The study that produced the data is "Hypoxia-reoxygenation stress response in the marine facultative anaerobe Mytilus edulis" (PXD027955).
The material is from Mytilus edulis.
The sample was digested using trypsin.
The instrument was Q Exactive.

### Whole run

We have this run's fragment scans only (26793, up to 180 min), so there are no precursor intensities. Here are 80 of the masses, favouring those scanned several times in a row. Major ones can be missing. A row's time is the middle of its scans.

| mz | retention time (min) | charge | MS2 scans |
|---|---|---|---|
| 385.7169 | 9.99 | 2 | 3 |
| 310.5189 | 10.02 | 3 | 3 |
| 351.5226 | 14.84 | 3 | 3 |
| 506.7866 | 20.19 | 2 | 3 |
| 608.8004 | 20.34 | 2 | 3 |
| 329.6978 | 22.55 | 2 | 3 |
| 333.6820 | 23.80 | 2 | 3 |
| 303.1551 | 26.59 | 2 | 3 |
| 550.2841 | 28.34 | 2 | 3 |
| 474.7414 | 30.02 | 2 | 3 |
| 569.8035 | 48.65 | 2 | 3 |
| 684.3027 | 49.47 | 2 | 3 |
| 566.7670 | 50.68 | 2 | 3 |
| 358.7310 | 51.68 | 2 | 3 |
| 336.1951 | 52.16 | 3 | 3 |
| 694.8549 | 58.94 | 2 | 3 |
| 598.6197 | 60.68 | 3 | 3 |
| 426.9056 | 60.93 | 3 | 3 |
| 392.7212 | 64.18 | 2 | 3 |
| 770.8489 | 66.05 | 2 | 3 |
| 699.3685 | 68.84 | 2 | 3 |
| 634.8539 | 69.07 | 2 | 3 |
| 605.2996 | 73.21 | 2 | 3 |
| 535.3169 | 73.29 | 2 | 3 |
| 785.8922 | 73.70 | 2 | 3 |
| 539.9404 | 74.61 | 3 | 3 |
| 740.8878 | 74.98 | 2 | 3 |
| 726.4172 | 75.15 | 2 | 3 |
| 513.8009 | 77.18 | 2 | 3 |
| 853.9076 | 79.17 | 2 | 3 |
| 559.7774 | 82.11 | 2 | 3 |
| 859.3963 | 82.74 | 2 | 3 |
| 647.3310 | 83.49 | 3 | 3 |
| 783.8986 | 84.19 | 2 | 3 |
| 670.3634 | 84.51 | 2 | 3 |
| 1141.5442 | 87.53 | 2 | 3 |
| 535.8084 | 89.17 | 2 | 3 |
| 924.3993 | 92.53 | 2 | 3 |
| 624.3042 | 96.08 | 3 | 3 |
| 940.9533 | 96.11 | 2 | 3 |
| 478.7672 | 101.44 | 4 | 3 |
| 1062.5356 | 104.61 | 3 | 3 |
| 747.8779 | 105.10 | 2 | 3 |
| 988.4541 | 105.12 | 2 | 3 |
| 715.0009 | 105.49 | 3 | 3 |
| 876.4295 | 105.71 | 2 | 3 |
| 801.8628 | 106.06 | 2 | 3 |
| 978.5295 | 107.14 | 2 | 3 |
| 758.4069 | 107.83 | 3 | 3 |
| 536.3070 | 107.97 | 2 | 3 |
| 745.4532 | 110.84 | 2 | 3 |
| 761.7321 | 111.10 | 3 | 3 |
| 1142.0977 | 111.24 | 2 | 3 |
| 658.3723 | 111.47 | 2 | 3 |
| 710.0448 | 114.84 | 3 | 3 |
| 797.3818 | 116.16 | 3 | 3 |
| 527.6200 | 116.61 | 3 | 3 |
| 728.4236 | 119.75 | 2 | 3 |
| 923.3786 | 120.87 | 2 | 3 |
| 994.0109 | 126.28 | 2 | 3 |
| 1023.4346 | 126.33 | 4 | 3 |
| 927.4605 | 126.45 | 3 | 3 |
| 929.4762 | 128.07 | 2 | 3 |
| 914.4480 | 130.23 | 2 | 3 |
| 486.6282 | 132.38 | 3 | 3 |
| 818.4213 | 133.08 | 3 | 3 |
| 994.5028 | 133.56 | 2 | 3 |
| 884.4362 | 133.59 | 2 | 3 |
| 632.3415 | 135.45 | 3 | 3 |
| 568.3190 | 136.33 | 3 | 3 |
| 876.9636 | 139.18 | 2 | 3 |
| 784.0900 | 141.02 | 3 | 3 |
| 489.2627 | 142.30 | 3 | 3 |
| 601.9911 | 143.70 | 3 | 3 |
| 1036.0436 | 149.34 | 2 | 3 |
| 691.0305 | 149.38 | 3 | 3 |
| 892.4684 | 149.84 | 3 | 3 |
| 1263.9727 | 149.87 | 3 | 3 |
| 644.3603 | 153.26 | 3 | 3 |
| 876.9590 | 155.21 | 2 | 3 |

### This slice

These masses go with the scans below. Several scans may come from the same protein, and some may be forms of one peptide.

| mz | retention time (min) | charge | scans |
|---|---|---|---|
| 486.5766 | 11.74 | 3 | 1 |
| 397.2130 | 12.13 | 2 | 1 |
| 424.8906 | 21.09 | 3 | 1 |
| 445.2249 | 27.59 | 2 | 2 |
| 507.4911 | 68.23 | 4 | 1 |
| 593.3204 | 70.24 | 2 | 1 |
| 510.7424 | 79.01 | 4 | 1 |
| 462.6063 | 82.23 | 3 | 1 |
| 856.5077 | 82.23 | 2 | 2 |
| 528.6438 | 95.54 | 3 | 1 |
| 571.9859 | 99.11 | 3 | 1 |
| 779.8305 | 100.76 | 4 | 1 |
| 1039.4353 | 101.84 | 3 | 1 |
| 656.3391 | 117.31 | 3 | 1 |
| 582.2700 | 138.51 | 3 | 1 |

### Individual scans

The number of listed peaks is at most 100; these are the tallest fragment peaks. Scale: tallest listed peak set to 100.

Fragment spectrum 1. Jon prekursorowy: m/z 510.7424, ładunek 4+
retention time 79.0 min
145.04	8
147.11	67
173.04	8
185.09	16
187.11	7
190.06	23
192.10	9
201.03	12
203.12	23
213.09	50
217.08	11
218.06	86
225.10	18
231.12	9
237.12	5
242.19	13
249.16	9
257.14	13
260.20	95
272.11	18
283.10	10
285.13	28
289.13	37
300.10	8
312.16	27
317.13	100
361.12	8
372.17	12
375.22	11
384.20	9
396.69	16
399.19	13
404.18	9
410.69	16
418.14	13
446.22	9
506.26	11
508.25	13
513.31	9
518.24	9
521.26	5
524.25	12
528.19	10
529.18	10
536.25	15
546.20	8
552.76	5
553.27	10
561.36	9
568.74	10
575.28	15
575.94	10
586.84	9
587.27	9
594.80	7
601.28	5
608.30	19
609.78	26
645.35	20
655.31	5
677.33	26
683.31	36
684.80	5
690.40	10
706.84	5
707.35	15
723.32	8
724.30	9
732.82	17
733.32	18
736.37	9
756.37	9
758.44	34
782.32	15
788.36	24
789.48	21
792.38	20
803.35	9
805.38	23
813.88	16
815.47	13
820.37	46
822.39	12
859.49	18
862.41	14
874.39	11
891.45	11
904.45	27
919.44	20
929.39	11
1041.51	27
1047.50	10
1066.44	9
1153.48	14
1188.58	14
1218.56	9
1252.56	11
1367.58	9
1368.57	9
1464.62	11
Candidate: C[Carbamidomethyl]GVPDVSHFHVQGNMDIK
Confidence: 0.99
Other candidates: none in contention
Protein: Galectin domain-containing protein (MEDL_66897, A0A8S3VNS3)
Fragment ions: 147.11 (y(1)), 190.06 (a(2)), 218.06 (b(2)), 242.19 (y(2)-18), 260.20 (y(2)), 289.13 (a(3)), 312.16 (int VPD), 317.13 (b(3)), 361.12 (int NMD), 372.17 (int SHF), 375.22 (y(3)), 384.20 (int FHV), 399.19 (int PDVS), 418.14 (int GNMD), 506.26 (y(4)), 521.26 (y(9)(2+)), 536.25 (int PDVSH), 575.28 (y(15)(3+)), 608.30 (y(16)(3+)), 677.33 (y(6)), 683.31 (int PDVSHF), 706.84 (y(12)(2+)), 756.37 (y(13)(2+)), 788.36 (y(7)-17), 805.38 (y(7)), 813.88 (y(14)(2+)), 862.41 (y(15)(2+)), 904.45 (y(8)), 1041.51 (y(9)), 1188.58 (y(10))

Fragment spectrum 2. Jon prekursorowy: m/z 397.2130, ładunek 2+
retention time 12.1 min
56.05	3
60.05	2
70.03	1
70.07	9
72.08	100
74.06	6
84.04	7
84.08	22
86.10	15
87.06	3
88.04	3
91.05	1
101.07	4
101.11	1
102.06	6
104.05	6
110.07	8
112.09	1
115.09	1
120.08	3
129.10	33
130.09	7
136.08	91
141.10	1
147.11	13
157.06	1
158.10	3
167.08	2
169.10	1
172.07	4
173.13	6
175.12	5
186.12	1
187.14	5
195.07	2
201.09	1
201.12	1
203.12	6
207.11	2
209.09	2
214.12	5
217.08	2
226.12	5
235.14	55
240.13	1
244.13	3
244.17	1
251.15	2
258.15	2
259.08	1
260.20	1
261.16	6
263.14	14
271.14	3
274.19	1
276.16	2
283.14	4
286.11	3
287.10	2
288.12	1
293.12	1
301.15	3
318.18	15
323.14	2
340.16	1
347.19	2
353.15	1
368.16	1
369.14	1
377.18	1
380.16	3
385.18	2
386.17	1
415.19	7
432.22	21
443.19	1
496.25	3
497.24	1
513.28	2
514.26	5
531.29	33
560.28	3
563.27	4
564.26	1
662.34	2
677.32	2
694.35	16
Candidate: VYVNGNK
Confidence: 0.99
Other candidates: none in contention
Protein: Galectin domain-containing protein (MEDL_66897, A0A8S3VNS3)
Fragment ions: 72.08 (V immonium), 84.08 (K-17 immonium), 87.06 (N immonium), 101.11 (K immonium), 129.10 (y(1)-18), 130.09 (y(1)-17), 136.08 (Y immonium), 147.11 (y(1)), 172.07 (int NG), 186.12 (int VN-28), 214.12 (int VN), 235.14 (a(2)), 244.13 (y(2)-17), 261.16 (y(2)), 263.14 (b(2)), 271.14 (int VNG), 286.11 (int NGN), 301.15 (y(3)-17), 318.18 (y(3)), 377.18 (int YVN), 415.19 (y(4)-17), 432.22 (y(4)), 514.26 (y(5)-17), 531.29 (y(5)), 677.32 (y(6)-17), 694.35 (y(6))

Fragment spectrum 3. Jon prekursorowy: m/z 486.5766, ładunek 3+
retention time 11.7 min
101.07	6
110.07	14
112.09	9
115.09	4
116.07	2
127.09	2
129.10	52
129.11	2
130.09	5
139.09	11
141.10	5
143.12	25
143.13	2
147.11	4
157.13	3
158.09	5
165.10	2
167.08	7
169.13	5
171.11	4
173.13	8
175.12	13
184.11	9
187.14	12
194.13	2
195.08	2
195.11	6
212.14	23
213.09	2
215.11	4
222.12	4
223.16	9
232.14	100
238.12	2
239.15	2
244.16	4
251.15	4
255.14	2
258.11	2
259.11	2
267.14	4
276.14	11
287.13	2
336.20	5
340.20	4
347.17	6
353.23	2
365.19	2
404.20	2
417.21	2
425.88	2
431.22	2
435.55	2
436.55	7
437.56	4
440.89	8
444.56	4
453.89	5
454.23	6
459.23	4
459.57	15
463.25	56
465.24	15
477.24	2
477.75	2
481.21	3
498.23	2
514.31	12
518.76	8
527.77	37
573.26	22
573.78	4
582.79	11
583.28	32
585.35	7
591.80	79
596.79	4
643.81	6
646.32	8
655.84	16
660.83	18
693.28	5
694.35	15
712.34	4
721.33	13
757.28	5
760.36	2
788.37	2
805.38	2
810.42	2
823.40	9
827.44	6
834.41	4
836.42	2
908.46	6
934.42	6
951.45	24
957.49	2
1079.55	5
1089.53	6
Candidate: M[Oxidation]KQEPVRPEDGR
Confidence: 0.99
Other candidates: none in contention
Protein: RHOA (MEDL_52839, A0A8S3U317)
Fragment ions: 101.07 (Q immonium), 112.09 (R-17 immonium), 129.11 (R immonium), 158.09 (y(1)-17), 175.12 (y(1)), 212.14 (b(2)-64), 215.11 (y(2)-17), 232.14 (y(2)), 258.11 (int QE), 259.11 (b(2)-17), 276.14 (b(2)), 287.13 (y(5)(2+)), 340.20 (b(3)-64), 347.17 (y(3)), 353.23 (int PVR), 365.19 (b(6)(2+)), 404.20 (b(3)), 437.56 (y(11)(3+)), 454.23 (int QEPV), 463.25 (y(8)(2+)), 465.24 (parent-64(3+)), 518.76 (y(9)-18(2+)), 527.77 (y(9)(2+)), 573.26 (y(5)), 582.79 (y(10)-18(2+)), 583.28 (y(10)-17(2+)), 591.80 (y(10)(2+)), 655.84 (y(11)(2+)), 694.35 (int PVRPED), 712.34 (b(6)-17), 810.42 (y(7)-18), 908.46 (y(8)-17)

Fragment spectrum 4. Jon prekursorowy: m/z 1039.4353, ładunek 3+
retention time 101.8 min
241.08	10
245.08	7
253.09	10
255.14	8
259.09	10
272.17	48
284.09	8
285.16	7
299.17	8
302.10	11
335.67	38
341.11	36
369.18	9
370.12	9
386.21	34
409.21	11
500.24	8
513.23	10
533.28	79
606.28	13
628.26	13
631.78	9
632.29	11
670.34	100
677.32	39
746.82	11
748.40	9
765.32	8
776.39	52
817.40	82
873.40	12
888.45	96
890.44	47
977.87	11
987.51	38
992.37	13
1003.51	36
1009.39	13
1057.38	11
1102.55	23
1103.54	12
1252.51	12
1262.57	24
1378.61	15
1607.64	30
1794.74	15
Candidate: KGSEGFAVNLC[Carbamidomethyl]C[Carbamidomethyl]GEDDDC[Carbamidomethyl]DVAFHFNPR
Confidence: 0.99
Other candidates: none in contention
Protein: Galectin domain-containing protein (MEDL_66897, A0A8S3VNS3)
Fragment ions: 245.08 (int ED), 255.14 (b(3)-18), 272.17 (y(2)), 284.09 (int GED-18), 302.10 (int GED), 335.67 (y(5)(2+)), 369.18 (y(3)-17), 386.21 (y(3)), 409.21 (y(6)(2+)), 533.28 (y(4)), 606.28 (b(6)), 631.78 (y(10)(2+)), 632.29 (y(10)(2+) iso1), 670.34 (y(5)), 677.32 (b(7)), 746.82 (y(12)(2+)), 748.40 (a(8)), 776.39 (b(8)), 817.40 (y(6)), 873.40 (b(9)-17), 888.45 (y(7)), 890.44 (b(9)), 987.51 (y(8)), 1003.51 (b(10)), 1057.38 (y(17)(2+)), 1102.55 (y(9)), 1262.57 (y(10)), 1607.64 (y(13))

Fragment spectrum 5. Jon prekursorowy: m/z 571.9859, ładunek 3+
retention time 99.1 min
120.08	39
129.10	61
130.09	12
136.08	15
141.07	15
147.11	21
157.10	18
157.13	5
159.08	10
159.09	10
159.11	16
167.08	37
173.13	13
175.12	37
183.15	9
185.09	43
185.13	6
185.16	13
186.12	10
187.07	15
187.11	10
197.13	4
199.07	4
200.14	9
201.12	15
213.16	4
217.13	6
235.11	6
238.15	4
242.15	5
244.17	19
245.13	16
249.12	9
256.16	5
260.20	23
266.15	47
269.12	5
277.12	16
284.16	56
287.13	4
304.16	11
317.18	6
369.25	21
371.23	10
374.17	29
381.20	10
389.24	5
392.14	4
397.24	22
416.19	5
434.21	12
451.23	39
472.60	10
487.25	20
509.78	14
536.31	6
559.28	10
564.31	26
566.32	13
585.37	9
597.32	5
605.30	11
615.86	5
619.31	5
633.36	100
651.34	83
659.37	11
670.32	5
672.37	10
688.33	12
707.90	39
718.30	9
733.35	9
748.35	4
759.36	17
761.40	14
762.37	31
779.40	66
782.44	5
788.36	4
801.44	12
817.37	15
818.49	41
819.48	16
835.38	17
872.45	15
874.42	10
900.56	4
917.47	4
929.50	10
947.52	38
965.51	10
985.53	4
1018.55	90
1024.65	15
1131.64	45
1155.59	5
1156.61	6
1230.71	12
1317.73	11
Candidate: ADIPSVIAEGKPFEIK
Confidence: 0.99
Other candidates: none in contention
Protein: Galectin domain-containing protein (MEDL_66897, A0A8S3VNS3)
Fragment ions: 120.08 (F immonium), 129.10 (y(1)-18), 130.09 (y(1)-17), 147.11 (y(1)), 159.08 (a(2)), 187.07 (b(2)), 260.20 (y(2)), 266.15 (int PSV-18), 284.16 (int PSV), 317.18 (y(5)(2+)), 371.23 (y(3)-18), 374.17 (int PFE), 389.24 (y(3)), 397.24 (int IPSV), 487.25 (int PFEI), 509.78 (y(9)(2+)), 536.31 (y(4)), 566.32 (y(10)(2+)), 597.32 (int PSVIAE), 615.86 (y(11)(2+)), 633.36 (y(5)), 659.37 (y(12)(2+)), 707.90 (y(13)(2+)), 929.50 (y(8)-18), 947.52 (y(8)), 1018.55 (y(9)), 1131.64 (y(10)), 1230.71 (y(11)), 1317.73 (y(12))

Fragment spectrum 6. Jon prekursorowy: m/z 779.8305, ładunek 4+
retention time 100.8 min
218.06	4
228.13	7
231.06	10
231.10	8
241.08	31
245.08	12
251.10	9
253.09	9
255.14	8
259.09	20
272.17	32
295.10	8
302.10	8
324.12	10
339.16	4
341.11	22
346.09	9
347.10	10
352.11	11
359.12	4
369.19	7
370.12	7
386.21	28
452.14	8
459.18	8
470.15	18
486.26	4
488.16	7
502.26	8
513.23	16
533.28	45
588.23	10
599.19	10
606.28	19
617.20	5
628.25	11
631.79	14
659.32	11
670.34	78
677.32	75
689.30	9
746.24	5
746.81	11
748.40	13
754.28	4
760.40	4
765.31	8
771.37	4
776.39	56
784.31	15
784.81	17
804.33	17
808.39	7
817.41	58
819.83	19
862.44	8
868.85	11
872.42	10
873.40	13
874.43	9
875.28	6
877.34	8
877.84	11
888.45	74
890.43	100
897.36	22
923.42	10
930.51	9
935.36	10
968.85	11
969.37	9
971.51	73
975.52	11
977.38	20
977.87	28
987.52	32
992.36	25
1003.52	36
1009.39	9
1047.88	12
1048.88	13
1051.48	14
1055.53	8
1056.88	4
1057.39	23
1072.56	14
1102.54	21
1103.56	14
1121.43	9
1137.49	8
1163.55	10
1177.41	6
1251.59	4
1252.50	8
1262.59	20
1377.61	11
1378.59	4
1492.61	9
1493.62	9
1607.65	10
The same neutral mass as scan 4, in a different charge state. The peaks in common include that scan's y(6), y(7), y(8), y(9), y(10)(2+), y(12)(2+), y(13) and y(17)(2+).
Candidate: KGSEGFAVNLC[Carbamidomethyl]C[Carbamidomethyl]GEDDDC[Carbamidomethyl]DVAFHFNPR
Confidence: 0.99
Other candidates: none in contention
Protein: Galectin domain-containing protein (MEDL_66897, A0A8S3VNS3)
Fragment ions: 218.06 (int C[Carbamidomethyl]G), 228.13 (int NL), 231.06 (int DD), 245.08 (int ED), 255.14 (b(3)-18), 272.17 (y(2)), 302.10 (int GED), 339.16 (b(7)(2+)), 346.09 (int DDD), 347.10 (int C[Carbamidomethyl]GE), 369.19 (y(3)-17), 386.21 (y(3)), 502.26 (b(10)(2+)), 533.28 (y(4)), 606.28 (b(6)), 631.79 (y(10)(2+)), 659.32 (b(7)-18), 670.34 (y(5)), 677.32 (b(7)), 689.30 (y(11)(2+)), 746.81 (y(12)(2+)), 748.40 (a(8)), 776.39 (b(8)), 804.33 (y(13)(2+)), 817.41 (y(6)), 862.44 (a(9)), 868.85 (y(14)(2+)), 872.42 (b(9)-18), 873.40 (b(9)-17), 888.45 (y(7)), 890.43 (b(9)), 897.36 (y(15)(2+)), 968.85 (y(16)-17(2+)), 975.52 (a(10)), 977.38 (y(16)(2+)), 977.87 (y(16)(2+) iso1), 987.52 (y(8)), 1003.52 (b(10)), 1048.88 (y(17)-17(2+)), 1056.88 (b(19)-17(2+)), 1057.39 (y(17)(2+)), 1102.54 (y(9)), 1163.55 (b(11)), 1377.61 (y(11)), 1492.61 (y(12)), 1607.65 (y(13))

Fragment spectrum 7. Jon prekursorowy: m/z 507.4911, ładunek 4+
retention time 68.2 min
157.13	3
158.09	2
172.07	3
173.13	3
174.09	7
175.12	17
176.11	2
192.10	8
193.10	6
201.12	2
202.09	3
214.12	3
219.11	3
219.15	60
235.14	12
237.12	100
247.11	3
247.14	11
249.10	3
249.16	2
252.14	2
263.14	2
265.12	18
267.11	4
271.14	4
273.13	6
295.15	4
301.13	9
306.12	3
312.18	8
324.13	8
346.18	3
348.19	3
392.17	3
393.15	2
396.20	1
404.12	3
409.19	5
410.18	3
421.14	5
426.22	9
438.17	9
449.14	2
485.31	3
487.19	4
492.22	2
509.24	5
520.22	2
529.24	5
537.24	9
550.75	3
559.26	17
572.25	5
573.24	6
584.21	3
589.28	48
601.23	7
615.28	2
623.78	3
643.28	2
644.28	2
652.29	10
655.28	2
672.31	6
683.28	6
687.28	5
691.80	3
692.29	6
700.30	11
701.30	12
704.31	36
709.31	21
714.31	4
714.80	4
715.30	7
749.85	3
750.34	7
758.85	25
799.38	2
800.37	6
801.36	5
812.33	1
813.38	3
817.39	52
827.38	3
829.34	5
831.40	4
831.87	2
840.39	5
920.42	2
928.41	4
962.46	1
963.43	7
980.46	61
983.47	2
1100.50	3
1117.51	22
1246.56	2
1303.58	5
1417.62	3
Candidate: FVTYVNGEHYIDYNHR
Confidence: 0.99
Other candidates: none in contention
Protein: Galectin domain-containing protein (MEDL_66897, A0A8S3VNS3)
Fragment ions: 158.09 (y(1)-17), 172.07 (int NG), 173.13 (int VT-28), 175.12 (y(1)), 201.12 (int VT), 214.12 (int VN), 219.15 (a(2)), 235.14 (int YV-28), 237.12 (int TY-28), 247.11 (int TY-18), 247.14 (b(2)), 249.10 (int EH-18), 263.14 (int YV), 265.12 (int TY), 267.11 (int EH), 271.14 (int VNG), 273.13 (y(6)(3+)), 295.15 (y(4)(2+)), 301.13 (int HY), 306.12 (int GEH-18), 312.18 (y(2)), 324.13 (int GEH), 348.19 (b(3)), 409.19 (y(3)-17), 426.22 (y(3)), 438.17 (int NGEH), 487.19 (int GEHY), 529.24 (int HYID), 550.75 (y(8)-17(2+)), 559.26 (y(8)(2+)), 572.25 (y(4)-17), 589.28 (y(4)), 623.78 (y(9)(2+)), 643.28 (y(10)-18(2+)), 652.29 (y(10)(2+)), 687.28 (y(5)-17), 700.30 (y(11)-18(2+)), 704.31 (y(5)), 709.31 (y(11)(2+)), 749.85 (y(12)-18(2+)), 750.34 (y(12)-17(2+)), 758.85 (y(12)(2+)), 799.38 (y(6)-18), 800.37 (y(6)-17), 817.39 (y(6)), 831.87 (y(13)-17(2+)), 963.43 (y(7)-17), 980.46 (y(7)), 1117.51 (y(8)), 1246.56 (y(9)), 1303.58 (y(10)), 1417.62 (y(11))

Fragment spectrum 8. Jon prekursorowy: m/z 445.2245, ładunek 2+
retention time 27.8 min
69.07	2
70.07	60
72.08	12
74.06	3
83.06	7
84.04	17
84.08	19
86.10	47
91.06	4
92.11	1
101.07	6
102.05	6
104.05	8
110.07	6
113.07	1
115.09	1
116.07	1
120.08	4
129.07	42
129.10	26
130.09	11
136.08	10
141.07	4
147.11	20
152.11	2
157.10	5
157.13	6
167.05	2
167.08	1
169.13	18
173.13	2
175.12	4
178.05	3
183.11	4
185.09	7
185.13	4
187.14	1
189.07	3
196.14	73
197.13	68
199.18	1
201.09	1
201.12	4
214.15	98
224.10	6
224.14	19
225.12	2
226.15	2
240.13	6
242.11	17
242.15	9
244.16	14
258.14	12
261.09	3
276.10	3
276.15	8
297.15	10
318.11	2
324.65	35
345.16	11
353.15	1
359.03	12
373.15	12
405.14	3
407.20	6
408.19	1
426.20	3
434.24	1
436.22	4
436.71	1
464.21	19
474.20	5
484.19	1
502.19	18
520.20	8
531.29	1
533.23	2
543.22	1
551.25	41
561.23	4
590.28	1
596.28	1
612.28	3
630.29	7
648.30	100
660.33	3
Candidate: QIPSGMEK
Confidence: 0.99
Other candidates: none in contention
Protein: Galectin domain-containing protein (MEDL_66897, A0A8S3VNS3)
Fragment ions: 70.07 (P immonium), 84.04 (E-18 immonium), 84.08 (K-17 immonium), 86.10 (L/I immonium), 101.07 (a(1)), 102.05 (E immonium), 104.05 (M immonium), 129.10 (y(1)-18), 130.09 (y(1)-17), 147.11 (y(1)), 157.10 (int PS-28), 167.08 (int PS-18), 185.09 (int PS), 189.07 (int GM), 214.15 (a(2)), 224.10 (int PSG-18), 224.14 (b(2)-18), 225.12 (b(2)-17), 242.11 (int PSG), 242.15 (b(2)), 258.14 (y(2)-18), 261.09 (int ME), 276.10 (int SGM), 276.15 (y(2)), 318.11 (int GME), 324.65 (y(6)(2+)), 373.15 (int PSGM), 405.14 (int SGME), 407.20 (y(3)), 436.22 (parent-18(2+)), 436.71 (parent-17(2+)), 464.21 (y(4)), 502.19 (int PSGME), 533.23 (y(5)-18), 551.25 (y(5)), 596.28 (b(6)-18), 630.29 (y(6)-18), 648.30 (y(6))

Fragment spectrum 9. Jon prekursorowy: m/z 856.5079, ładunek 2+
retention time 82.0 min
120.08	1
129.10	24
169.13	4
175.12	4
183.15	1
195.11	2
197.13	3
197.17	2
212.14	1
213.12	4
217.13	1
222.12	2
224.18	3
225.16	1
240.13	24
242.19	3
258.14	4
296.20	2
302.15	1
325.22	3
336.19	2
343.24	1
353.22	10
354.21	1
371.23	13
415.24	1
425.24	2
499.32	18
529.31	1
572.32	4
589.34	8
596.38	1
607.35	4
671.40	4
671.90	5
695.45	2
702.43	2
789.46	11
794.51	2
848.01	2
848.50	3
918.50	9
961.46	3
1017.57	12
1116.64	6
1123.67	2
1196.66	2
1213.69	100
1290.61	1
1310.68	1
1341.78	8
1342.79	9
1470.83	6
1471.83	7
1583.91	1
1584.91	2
Candidate: KLEKPVVESLPFGLR
Confidence: 0.99
Other candidates: none in contention
Protein: Galectin domain-containing protein (MEDL_66897, A0A8S3VNS3)
Fragment ions: 120.08 (F immonium), 169.13 (int PV-28), 175.12 (y(1)), 197.13 (int PV), 224.18 (b(2)-18), 225.16 (b(2)-17), 240.13 (int EK-18), 242.19 (b(2)), 258.14 (int EK), 296.20 (int PVV), 302.15 (int PFG), 325.22 (int KPV), 343.24 (a(3)), 353.22 (b(3)-18), 371.23 (b(3)), 415.24 (int LPFG), 425.24 (int PVVE), 499.32 (b(4)), 572.32 (y(5)-17), 589.34 (y(5)), 596.38 (b(5)), 607.35 (y(11)(2+)), 671.40 (y(12)(2+)), 671.90 (y(12)(2+) iso1), 695.45 (b(6)), 702.43 (y(6)), 789.46 (y(7)), 794.51 (b(7)), 918.50 (y(8)), 1017.57 (y(9)), 1116.64 (y(10)), 1123.67 (b(10)), 1196.66 (y(11)-17), 1213.69 (y(11)), 1341.78 (y(12)), 1342.79 (y(12) iso1), 1470.83 (y(13)), 1471.83 (y(13) iso1), 1583.91 (y(14)), 1584.91 (y(14) iso1)

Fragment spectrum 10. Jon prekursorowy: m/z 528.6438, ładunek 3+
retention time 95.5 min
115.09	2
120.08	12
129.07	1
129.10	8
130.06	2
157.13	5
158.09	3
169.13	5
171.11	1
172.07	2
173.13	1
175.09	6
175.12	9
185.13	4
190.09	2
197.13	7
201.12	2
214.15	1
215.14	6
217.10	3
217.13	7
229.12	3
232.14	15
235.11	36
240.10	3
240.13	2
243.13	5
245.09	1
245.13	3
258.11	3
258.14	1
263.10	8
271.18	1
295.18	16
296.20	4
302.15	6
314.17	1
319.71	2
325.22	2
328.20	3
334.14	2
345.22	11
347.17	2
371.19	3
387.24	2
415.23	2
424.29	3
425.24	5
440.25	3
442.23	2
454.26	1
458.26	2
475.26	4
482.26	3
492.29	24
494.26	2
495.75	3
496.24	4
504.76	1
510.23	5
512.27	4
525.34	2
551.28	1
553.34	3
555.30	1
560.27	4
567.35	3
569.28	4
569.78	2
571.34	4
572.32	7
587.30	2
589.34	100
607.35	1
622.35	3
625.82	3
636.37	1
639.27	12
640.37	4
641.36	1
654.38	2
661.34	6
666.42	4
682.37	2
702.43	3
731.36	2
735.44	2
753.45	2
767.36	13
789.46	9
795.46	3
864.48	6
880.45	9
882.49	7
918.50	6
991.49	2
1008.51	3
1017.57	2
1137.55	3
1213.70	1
Relative to scan 9, the neutral mass is about 128.09 Da lighter. Recurring here: scan 9's y(1), y(5), y(6), y(7), y(8), y(9) and y(11)(2+). Moved by the same mass: that scan's b(3) to 243.13 (b(2) here), b(6) to 567.35 (b(5) here), b(7) to 666.42 (b(6) here).
Candidate: LEKPVVESLPFGLR
Confidence: 0.99
Other candidates: none in contention
Protein: Galectin domain-containing protein (MEDL_66897, A0A8S3VNS3)
Fragment ions: 120.08 (F immonium), 158.09 (y(1)-17), 169.13 (int PV-28), 171.11 (int GL), 173.13 (int SL-28), 175.12 (y(1)), 197.13 (int PV), 201.12 (int SL), 215.14 (a(2)), 217.13 (int PF-28), 229.12 (int VE), 240.13 (int EK-18), 243.13 (b(2)), 245.13 (int PF), 258.14 (int EK), 271.18 (y(2)-17), 295.18 (y(5)(2+)), 296.20 (int PVV), 302.15 (int PFG), 325.22 (int KPV), 328.20 (y(3)-17), 345.22 (y(3)), 415.23 (int LPFG), 424.29 (int KPVV), 425.24 (int PVVE), 454.26 (int EKPV), 475.26 (y(4)-17), 492.29 (y(4)), 512.27 (int PVVES), 567.35 (b(5)), 572.32 (y(5)-17), 589.34 (y(5)), 607.35 (y(11)(2+)), 666.42 (b(6)), 702.43 (y(6)), 789.46 (y(7)), 795.46 (b(7)), 864.48 (b(8)-18), 882.49 (b(8)), 918.50 (y(8)), 1017.57 (y(9))

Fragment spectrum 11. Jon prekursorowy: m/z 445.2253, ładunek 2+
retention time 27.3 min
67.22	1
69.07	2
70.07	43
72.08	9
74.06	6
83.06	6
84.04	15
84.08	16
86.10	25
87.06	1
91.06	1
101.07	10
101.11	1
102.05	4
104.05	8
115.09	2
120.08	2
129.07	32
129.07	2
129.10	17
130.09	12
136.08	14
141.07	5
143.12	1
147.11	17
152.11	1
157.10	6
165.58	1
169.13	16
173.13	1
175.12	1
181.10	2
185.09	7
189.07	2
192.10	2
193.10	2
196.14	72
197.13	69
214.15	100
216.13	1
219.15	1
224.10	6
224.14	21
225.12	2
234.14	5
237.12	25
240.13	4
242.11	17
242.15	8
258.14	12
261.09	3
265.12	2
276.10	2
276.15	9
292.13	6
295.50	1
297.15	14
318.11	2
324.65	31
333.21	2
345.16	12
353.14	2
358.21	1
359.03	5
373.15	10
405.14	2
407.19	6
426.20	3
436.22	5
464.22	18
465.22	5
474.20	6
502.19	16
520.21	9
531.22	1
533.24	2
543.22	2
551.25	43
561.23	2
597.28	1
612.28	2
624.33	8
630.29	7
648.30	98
The same precursor as scan 8. Recurring here: scan 8's b(2), y(1), y(2), y(3), y(4), y(5), y(6) and y(6)(2+).
Candidate: QIPSGMEK
Confidence: 0.99
Other candidates: none in contention
Protein: Galectin domain-containing protein (MEDL_66897, A0A8S3VNS3)
Fragment ions: 70.07 (P immonium), 84.04 (E-18 immonium), 84.08 (K-17 immonium), 86.10 (L/I immonium), 101.07 (a(1)), 101.11 (K immonium), 102.05 (E immonium), 104.05 (M immonium), 129.10 (y(1)-18), 130.09 (y(1)-17), 147.11 (y(1)), 157.10 (int PS-28), 185.09 (int PS), 189.07 (int GM), 214.15 (a(2)), 224.10 (int PSG-18), 224.14 (b(2)-18), 225.12 (b(2)-17), 242.11 (int PSG), 242.15 (b(2)), 258.14 (y(2)-18), 261.09 (int ME), 276.10 (int SGM), 276.15 (y(2)), 318.11 (int GME), 324.65 (y(6)(2+)), 373.15 (int PSGM), 405.14 (int SGME), 407.19 (y(3)), 436.22 (parent-18(2+)), 464.22 (y(4)), 502.19 (int PSGME), 533.24 (y(5)-18), 551.25 (y(5)), 630.29 (y(6)-18), 648.30 (y(6))

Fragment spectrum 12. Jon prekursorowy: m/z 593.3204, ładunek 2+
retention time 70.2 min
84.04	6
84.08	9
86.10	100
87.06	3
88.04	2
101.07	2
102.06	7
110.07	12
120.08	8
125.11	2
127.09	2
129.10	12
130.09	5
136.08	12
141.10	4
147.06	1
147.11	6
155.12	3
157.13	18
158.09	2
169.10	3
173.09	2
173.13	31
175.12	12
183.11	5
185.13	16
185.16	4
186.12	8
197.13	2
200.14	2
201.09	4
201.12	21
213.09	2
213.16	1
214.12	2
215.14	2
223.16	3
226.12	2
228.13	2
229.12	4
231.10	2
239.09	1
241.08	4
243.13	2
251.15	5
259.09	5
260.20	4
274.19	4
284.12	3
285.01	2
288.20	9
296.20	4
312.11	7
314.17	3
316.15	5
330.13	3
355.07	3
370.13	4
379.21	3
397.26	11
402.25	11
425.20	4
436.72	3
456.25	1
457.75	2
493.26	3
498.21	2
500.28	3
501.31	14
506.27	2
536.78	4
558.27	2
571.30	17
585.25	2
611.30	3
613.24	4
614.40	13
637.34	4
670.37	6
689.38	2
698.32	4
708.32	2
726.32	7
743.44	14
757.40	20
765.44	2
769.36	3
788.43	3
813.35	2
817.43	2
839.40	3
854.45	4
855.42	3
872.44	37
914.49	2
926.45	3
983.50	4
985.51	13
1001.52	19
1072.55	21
Candidate: LSLDSVC[Propionamide]HLK
Confidence: 0.90
Other candidates: none in contention
Protein: Galectin domain-containing protein (MEDL_66897, A0A8S3VNS3)
Fragment ions: 84.08 (K-17 immonium), 86.10 (L/I immonium), 88.04 (D immonium), 110.07 (H immonium), 129.10 (y(1)-18), 130.09 (y(1)-17), 147.11 (y(1)), 173.13 (a(2)), 183.11 (b(2)-18), 201.12 (b(2)), 223.16 (int HL-28), 229.12 (int LD), 251.15 (int HL), 260.20 (y(2)), 296.20 (b(3)-18), 312.11 (int C[Propionamide]H), 316.15 (int SLD), 379.21 (y(6)(2+)), 397.26 (y(3)), 425.20 (int C[Propionamide]HL), 436.72 (y(7)(2+)), 493.26 (y(8)(2+)), 498.21 (int SVC[Propionamide]H), 536.78 (y(9)(2+)), 571.30 (y(4)), 670.37 (y(5)), 757.40 (y(6)), 872.44 (y(7)), 926.45 (b(8)), 985.51 (y(8)), 1072.55 (y(9))

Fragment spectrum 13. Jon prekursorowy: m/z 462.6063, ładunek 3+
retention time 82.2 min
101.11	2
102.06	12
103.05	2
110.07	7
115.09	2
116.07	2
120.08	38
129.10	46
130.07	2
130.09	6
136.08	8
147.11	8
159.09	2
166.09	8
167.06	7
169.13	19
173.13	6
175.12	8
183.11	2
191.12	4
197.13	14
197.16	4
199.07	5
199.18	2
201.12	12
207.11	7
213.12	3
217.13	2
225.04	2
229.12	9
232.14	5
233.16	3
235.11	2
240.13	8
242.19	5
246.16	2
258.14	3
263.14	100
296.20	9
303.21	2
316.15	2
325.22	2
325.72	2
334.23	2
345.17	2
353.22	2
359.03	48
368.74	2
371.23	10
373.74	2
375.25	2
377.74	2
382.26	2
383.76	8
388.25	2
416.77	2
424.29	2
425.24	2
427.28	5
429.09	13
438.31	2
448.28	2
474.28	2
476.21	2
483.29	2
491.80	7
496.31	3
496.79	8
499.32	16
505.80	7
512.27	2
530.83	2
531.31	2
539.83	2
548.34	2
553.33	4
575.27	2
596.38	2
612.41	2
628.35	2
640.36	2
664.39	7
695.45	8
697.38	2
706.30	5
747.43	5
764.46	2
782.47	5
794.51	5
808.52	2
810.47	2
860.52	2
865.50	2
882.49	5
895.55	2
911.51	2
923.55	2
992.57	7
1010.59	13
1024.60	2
Against scan 9, this peptide measures about 326.20 Da lighter. Shared peaks include scan 9's b(2), b(3), b(4), b(5) and b(7). Moved by the same mass: scan 9's y(5) to 263.14 (y(2) here).
Candidate: KLEKPVVESLPF
Confidence: 0.99
Other candidates: none in contention
Protein: Galectin domain-containing protein (MEDL_66897, A0A8S3VNS3)
Fragment ions: 101.11 (a(1)), 102.06 (E immonium), 120.08 (F immonium), 166.09 (y(1)), 242.19 (b(2)), 263.14 (y(2)), 296.20 (int PVV), 316.15 (int VES), 325.22 (int KPV), 353.22 (b(3)-18), 371.23 (b(3)), 424.29 (int KPVV), 425.24 (int PVVE), 496.79 (b(9)-18(2+)), 499.32 (b(4)), 505.80 (b(9)(2+)), 512.27 (int PVVES), 553.33 (b(10)-18(2+)), 596.38 (b(5)), 794.51 (b(7)), 895.55 (a(8)), 923.55 (b(8)), 992.57 (b(9)-18), 1010.59 (b(9))

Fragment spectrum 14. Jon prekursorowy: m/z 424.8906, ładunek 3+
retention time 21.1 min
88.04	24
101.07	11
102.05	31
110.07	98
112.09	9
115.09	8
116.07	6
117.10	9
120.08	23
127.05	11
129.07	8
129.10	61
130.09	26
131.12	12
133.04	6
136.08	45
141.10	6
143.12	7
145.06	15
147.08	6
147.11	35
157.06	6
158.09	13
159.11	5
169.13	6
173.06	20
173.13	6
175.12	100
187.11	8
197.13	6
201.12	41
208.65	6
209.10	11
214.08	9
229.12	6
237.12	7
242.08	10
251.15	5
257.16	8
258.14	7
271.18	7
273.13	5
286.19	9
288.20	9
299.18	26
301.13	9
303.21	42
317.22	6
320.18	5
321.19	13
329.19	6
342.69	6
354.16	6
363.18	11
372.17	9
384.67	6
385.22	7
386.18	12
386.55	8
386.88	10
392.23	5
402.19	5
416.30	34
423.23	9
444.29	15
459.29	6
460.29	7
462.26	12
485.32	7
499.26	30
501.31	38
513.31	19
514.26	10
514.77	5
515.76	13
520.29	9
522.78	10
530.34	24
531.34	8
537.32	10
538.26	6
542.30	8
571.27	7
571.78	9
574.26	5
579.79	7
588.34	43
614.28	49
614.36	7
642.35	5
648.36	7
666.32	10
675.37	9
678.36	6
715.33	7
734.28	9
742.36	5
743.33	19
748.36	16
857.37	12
Candidate: DLRNDENIKR
Confidence: 0.90
Other candidates: none in contention
Protein: RHOA (MEDL_52839, A0A8S3U317)
Fragment ions: 88.04 (a(1)), 102.05 (E immonium), 112.09 (R-17 immonium), 158.09 (y(1)-17), 175.12 (y(1)), 201.12 (a(2)), 208.65 (y(3)(2+)), 229.12 (b(2)), 257.16 (y(4)-17(2+)), 286.19 (y(2)-17), 303.21 (y(2)), 321.19 (y(5)-18(2+)), 372.17 (b(6)(2+)), 385.22 (b(3)), 386.18 (int RND), 386.55 (y(9)(3+)), 386.88 (y(9)(3+) iso1), 416.30 (y(3)), 499.26 (b(4)), 513.31 (y(4)-17), 522.78 (y(8)(2+)), 530.34 (y(4)), 614.28 (b(5)), 642.35 (y(5)-17), 715.33 (a(6)), 743.33 (b(6)), 857.37 (b(7))
Another precursor seems to contribute: DGSSGGVIR/2 at m/z 424.22, with 173.06 (b(2)), 288.20 (y(2)), 444.29 (y(4)), 501.31 (y(5)), 588.34 (y(6)), 675.37 (y(7))

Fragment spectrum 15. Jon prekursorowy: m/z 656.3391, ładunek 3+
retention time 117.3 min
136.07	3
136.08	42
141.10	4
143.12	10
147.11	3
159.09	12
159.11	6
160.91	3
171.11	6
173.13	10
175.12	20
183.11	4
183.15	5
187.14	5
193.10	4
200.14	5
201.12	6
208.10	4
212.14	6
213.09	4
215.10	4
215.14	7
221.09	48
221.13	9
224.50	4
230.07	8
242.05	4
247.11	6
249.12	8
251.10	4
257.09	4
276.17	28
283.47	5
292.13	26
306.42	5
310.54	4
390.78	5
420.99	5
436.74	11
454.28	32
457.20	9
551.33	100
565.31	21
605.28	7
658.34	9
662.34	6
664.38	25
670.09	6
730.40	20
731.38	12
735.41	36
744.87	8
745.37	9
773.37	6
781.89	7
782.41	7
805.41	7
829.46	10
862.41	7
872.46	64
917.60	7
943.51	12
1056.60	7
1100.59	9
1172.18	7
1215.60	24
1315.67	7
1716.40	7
Candidate: YGALTFVDEVHAVGLYGR
Confidence: 0.99
Other candidates: none in contention
Protein: 5-aminolevulinate synthase (MEDL_19875, A0A8S3RG06)
Fragment ions: 136.08 (Y immonium), 143.12 (int AV-28), 171.11 (int AV), 175.12 (y(1)), 187.14 (int LT-28), 193.10 (a(2)), 215.14 (int LT), 221.09 (b(2)), 221.13 (int TF-28), 249.12 (int TF), 292.13 (b(3)), 436.74 (y(8)(2+)), 565.31 (y(5)), 664.38 (y(6)), 731.38 (y(13)(2+)), 735.41 (y(7)), 773.37 (y(14)-17(2+)), 781.89 (y(14)(2+)), 872.46 (y(8)), 1100.59 (y(10)), 1215.60 (y(11))

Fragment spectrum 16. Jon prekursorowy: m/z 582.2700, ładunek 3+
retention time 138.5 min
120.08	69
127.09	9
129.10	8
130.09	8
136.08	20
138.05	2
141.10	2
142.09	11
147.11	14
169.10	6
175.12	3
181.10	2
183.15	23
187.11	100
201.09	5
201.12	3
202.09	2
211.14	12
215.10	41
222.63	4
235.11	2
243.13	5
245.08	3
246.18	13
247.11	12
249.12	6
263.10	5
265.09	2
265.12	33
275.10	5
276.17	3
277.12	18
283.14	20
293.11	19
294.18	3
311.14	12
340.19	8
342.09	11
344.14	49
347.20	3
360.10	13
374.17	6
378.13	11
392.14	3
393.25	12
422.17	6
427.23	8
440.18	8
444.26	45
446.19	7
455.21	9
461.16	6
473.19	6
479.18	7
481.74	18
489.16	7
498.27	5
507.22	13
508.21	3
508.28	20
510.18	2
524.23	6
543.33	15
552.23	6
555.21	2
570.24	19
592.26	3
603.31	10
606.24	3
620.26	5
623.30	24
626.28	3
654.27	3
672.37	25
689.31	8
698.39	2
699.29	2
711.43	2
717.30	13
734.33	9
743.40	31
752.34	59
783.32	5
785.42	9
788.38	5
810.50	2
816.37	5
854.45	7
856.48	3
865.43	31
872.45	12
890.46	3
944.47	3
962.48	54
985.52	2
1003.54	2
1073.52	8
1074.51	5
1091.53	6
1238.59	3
Candidate: DVEYFEPLEDDFVK
Confidence: 0.99
Other candidates: none in contention
Protein: Galectin domain-containing protein (MEDL_66897, A0A8S3VNS3)
Fragment ions: 120.08 (F immonium), 129.10 (y(1)-18), 130.09 (y(1)-17), 136.08 (Y immonium), 147.11 (y(1)), 183.15 (int PL-28), 187.11 (a(2)), 211.14 (int PL), 215.10 (b(2)), 235.11 (int DF-28), 243.13 (int LE), 245.08 (int ED), 246.18 (y(2)), 249.12 (int FE-28), 263.10 (int DF), 265.12 (int EY-28), 275.10 (int EY-18), 277.12 (int FE), 283.14 (int YF-28), 293.11 (int EY), 311.14 (int YF), 340.19 (int EPL), 342.09 (int EDD-18), 344.14 (b(3)), 360.10 (int EDD), 374.17 (int FEP), 378.13 (int DDF), 393.25 (y(3)), 422.17 (int EYF-18), 440.18 (int EYF), 455.21 (int PLED), 473.19 (int LEDD), 481.74 (y(8)(2+)), 508.28 (y(4)), 570.24 (int PLEDD), 623.30 (y(5)), 626.28 (a(5)), 654.27 (b(5)), 734.33 (y(6)-18), 752.34 (y(6)), 783.32 (b(6)), 865.43 (y(7)), 944.47 (y(8)-18), 962.48 (y(8)), 1073.52 (y(9)-18), 1091.53 (y(9)), 1238.59 (y(10))
Another precursor seems to contribute: TPIGSFLSSLAEVPATR/3 at m/z 582.65, with 175.12 (y(1)), 276.17 (y(2)), 347.20 (y(3)), 444.26 (y(4)), 603.31 (b(6)), 672.37 (y(6)), 743.40 (y(7)), 856.48 (y(8)), 890.46 (b(9)), 1003.54 (b(10))

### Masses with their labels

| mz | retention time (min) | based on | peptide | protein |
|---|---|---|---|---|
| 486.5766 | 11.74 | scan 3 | M[Oxidation]KQEPVRPEDGR | RHOA (A0A8S3U317) |
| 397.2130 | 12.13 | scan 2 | VYVNGNK | Galectin domain-containing protein (A0A8S3VNS3) |
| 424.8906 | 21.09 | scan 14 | DLRNDENIKR | RHOA (A0A8S3U317) |
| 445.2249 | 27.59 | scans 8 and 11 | QIPSGMEK | Galectin domain-containing protein (A0A8S3VNS3) |
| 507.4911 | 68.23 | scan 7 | FVTYVNGEHYIDYNHR | Galectin domain-containing protein (A0A8S3VNS3) |
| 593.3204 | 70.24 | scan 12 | LSLDSVC[Propionamide]HLK | Galectin domain-containing protein (A0A8S3VNS3) |
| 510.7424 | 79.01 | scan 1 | C[Carbamidomethyl]GVPDVSHFHVQGNMDIK | Galectin domain-containing protein (A0A8S3VNS3) |
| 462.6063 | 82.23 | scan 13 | KLEKPVVESLPF | Galectin domain-containing protein (A0A8S3VNS3) |
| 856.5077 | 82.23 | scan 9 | KLEKPVVESLPFGLR | Galectin domain-containing protein (A0A8S3VNS3) |
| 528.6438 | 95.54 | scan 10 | LEKPVVESLPFGLR | Galectin domain-containing protein (A0A8S3VNS3) |
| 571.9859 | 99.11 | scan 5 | ADIPSVIAEGKPFEIK | Galectin domain-containing protein (A0A8S3VNS3) |
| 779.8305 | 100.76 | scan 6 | KGSEGFAVNLC[Carbamidomethyl]C[Carbamidomethyl]GEDDDC[Carbamidomethyl]DVAFHFNPR | Galectin domain-containing protein (A0A8S3VNS3) |
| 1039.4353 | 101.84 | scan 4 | KGSEGFAVNLC[Carbamidomethyl]C[Carbamidomethyl]GEDDDC[Carbamidomethyl]DVAFHFNPR | Galectin domain-containing protein (A0A8S3VNS3) |
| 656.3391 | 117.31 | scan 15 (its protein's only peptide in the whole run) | YGALTFVDEVHAVGLYGR | 5-aminolevulinate synthase (A0A8S3RG06) (rests on one peptide) |
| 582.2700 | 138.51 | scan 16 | DVEYFEPLEDDFVK | Galectin domain-containing protein (A0A8S3VNS3) |

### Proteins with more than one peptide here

- Scans 1, 2, 4, 5, 6, 7, 8, 9, 10, 11, 12, 13 and 16: 11 peptides of Galectin domain-containing protein (MEDL_66897, A0A8S3VNS3). These scans cover residues 290-329, 389-404, 414-420, 452-466, 479-505 and 550-575 of its 588 residues.
- Scans 3 and 14: 2 peptides of RHOA (MEDL_52839, A0A8S3U317). These scans cover residues 209-218 and 223-234 of its 281 residues.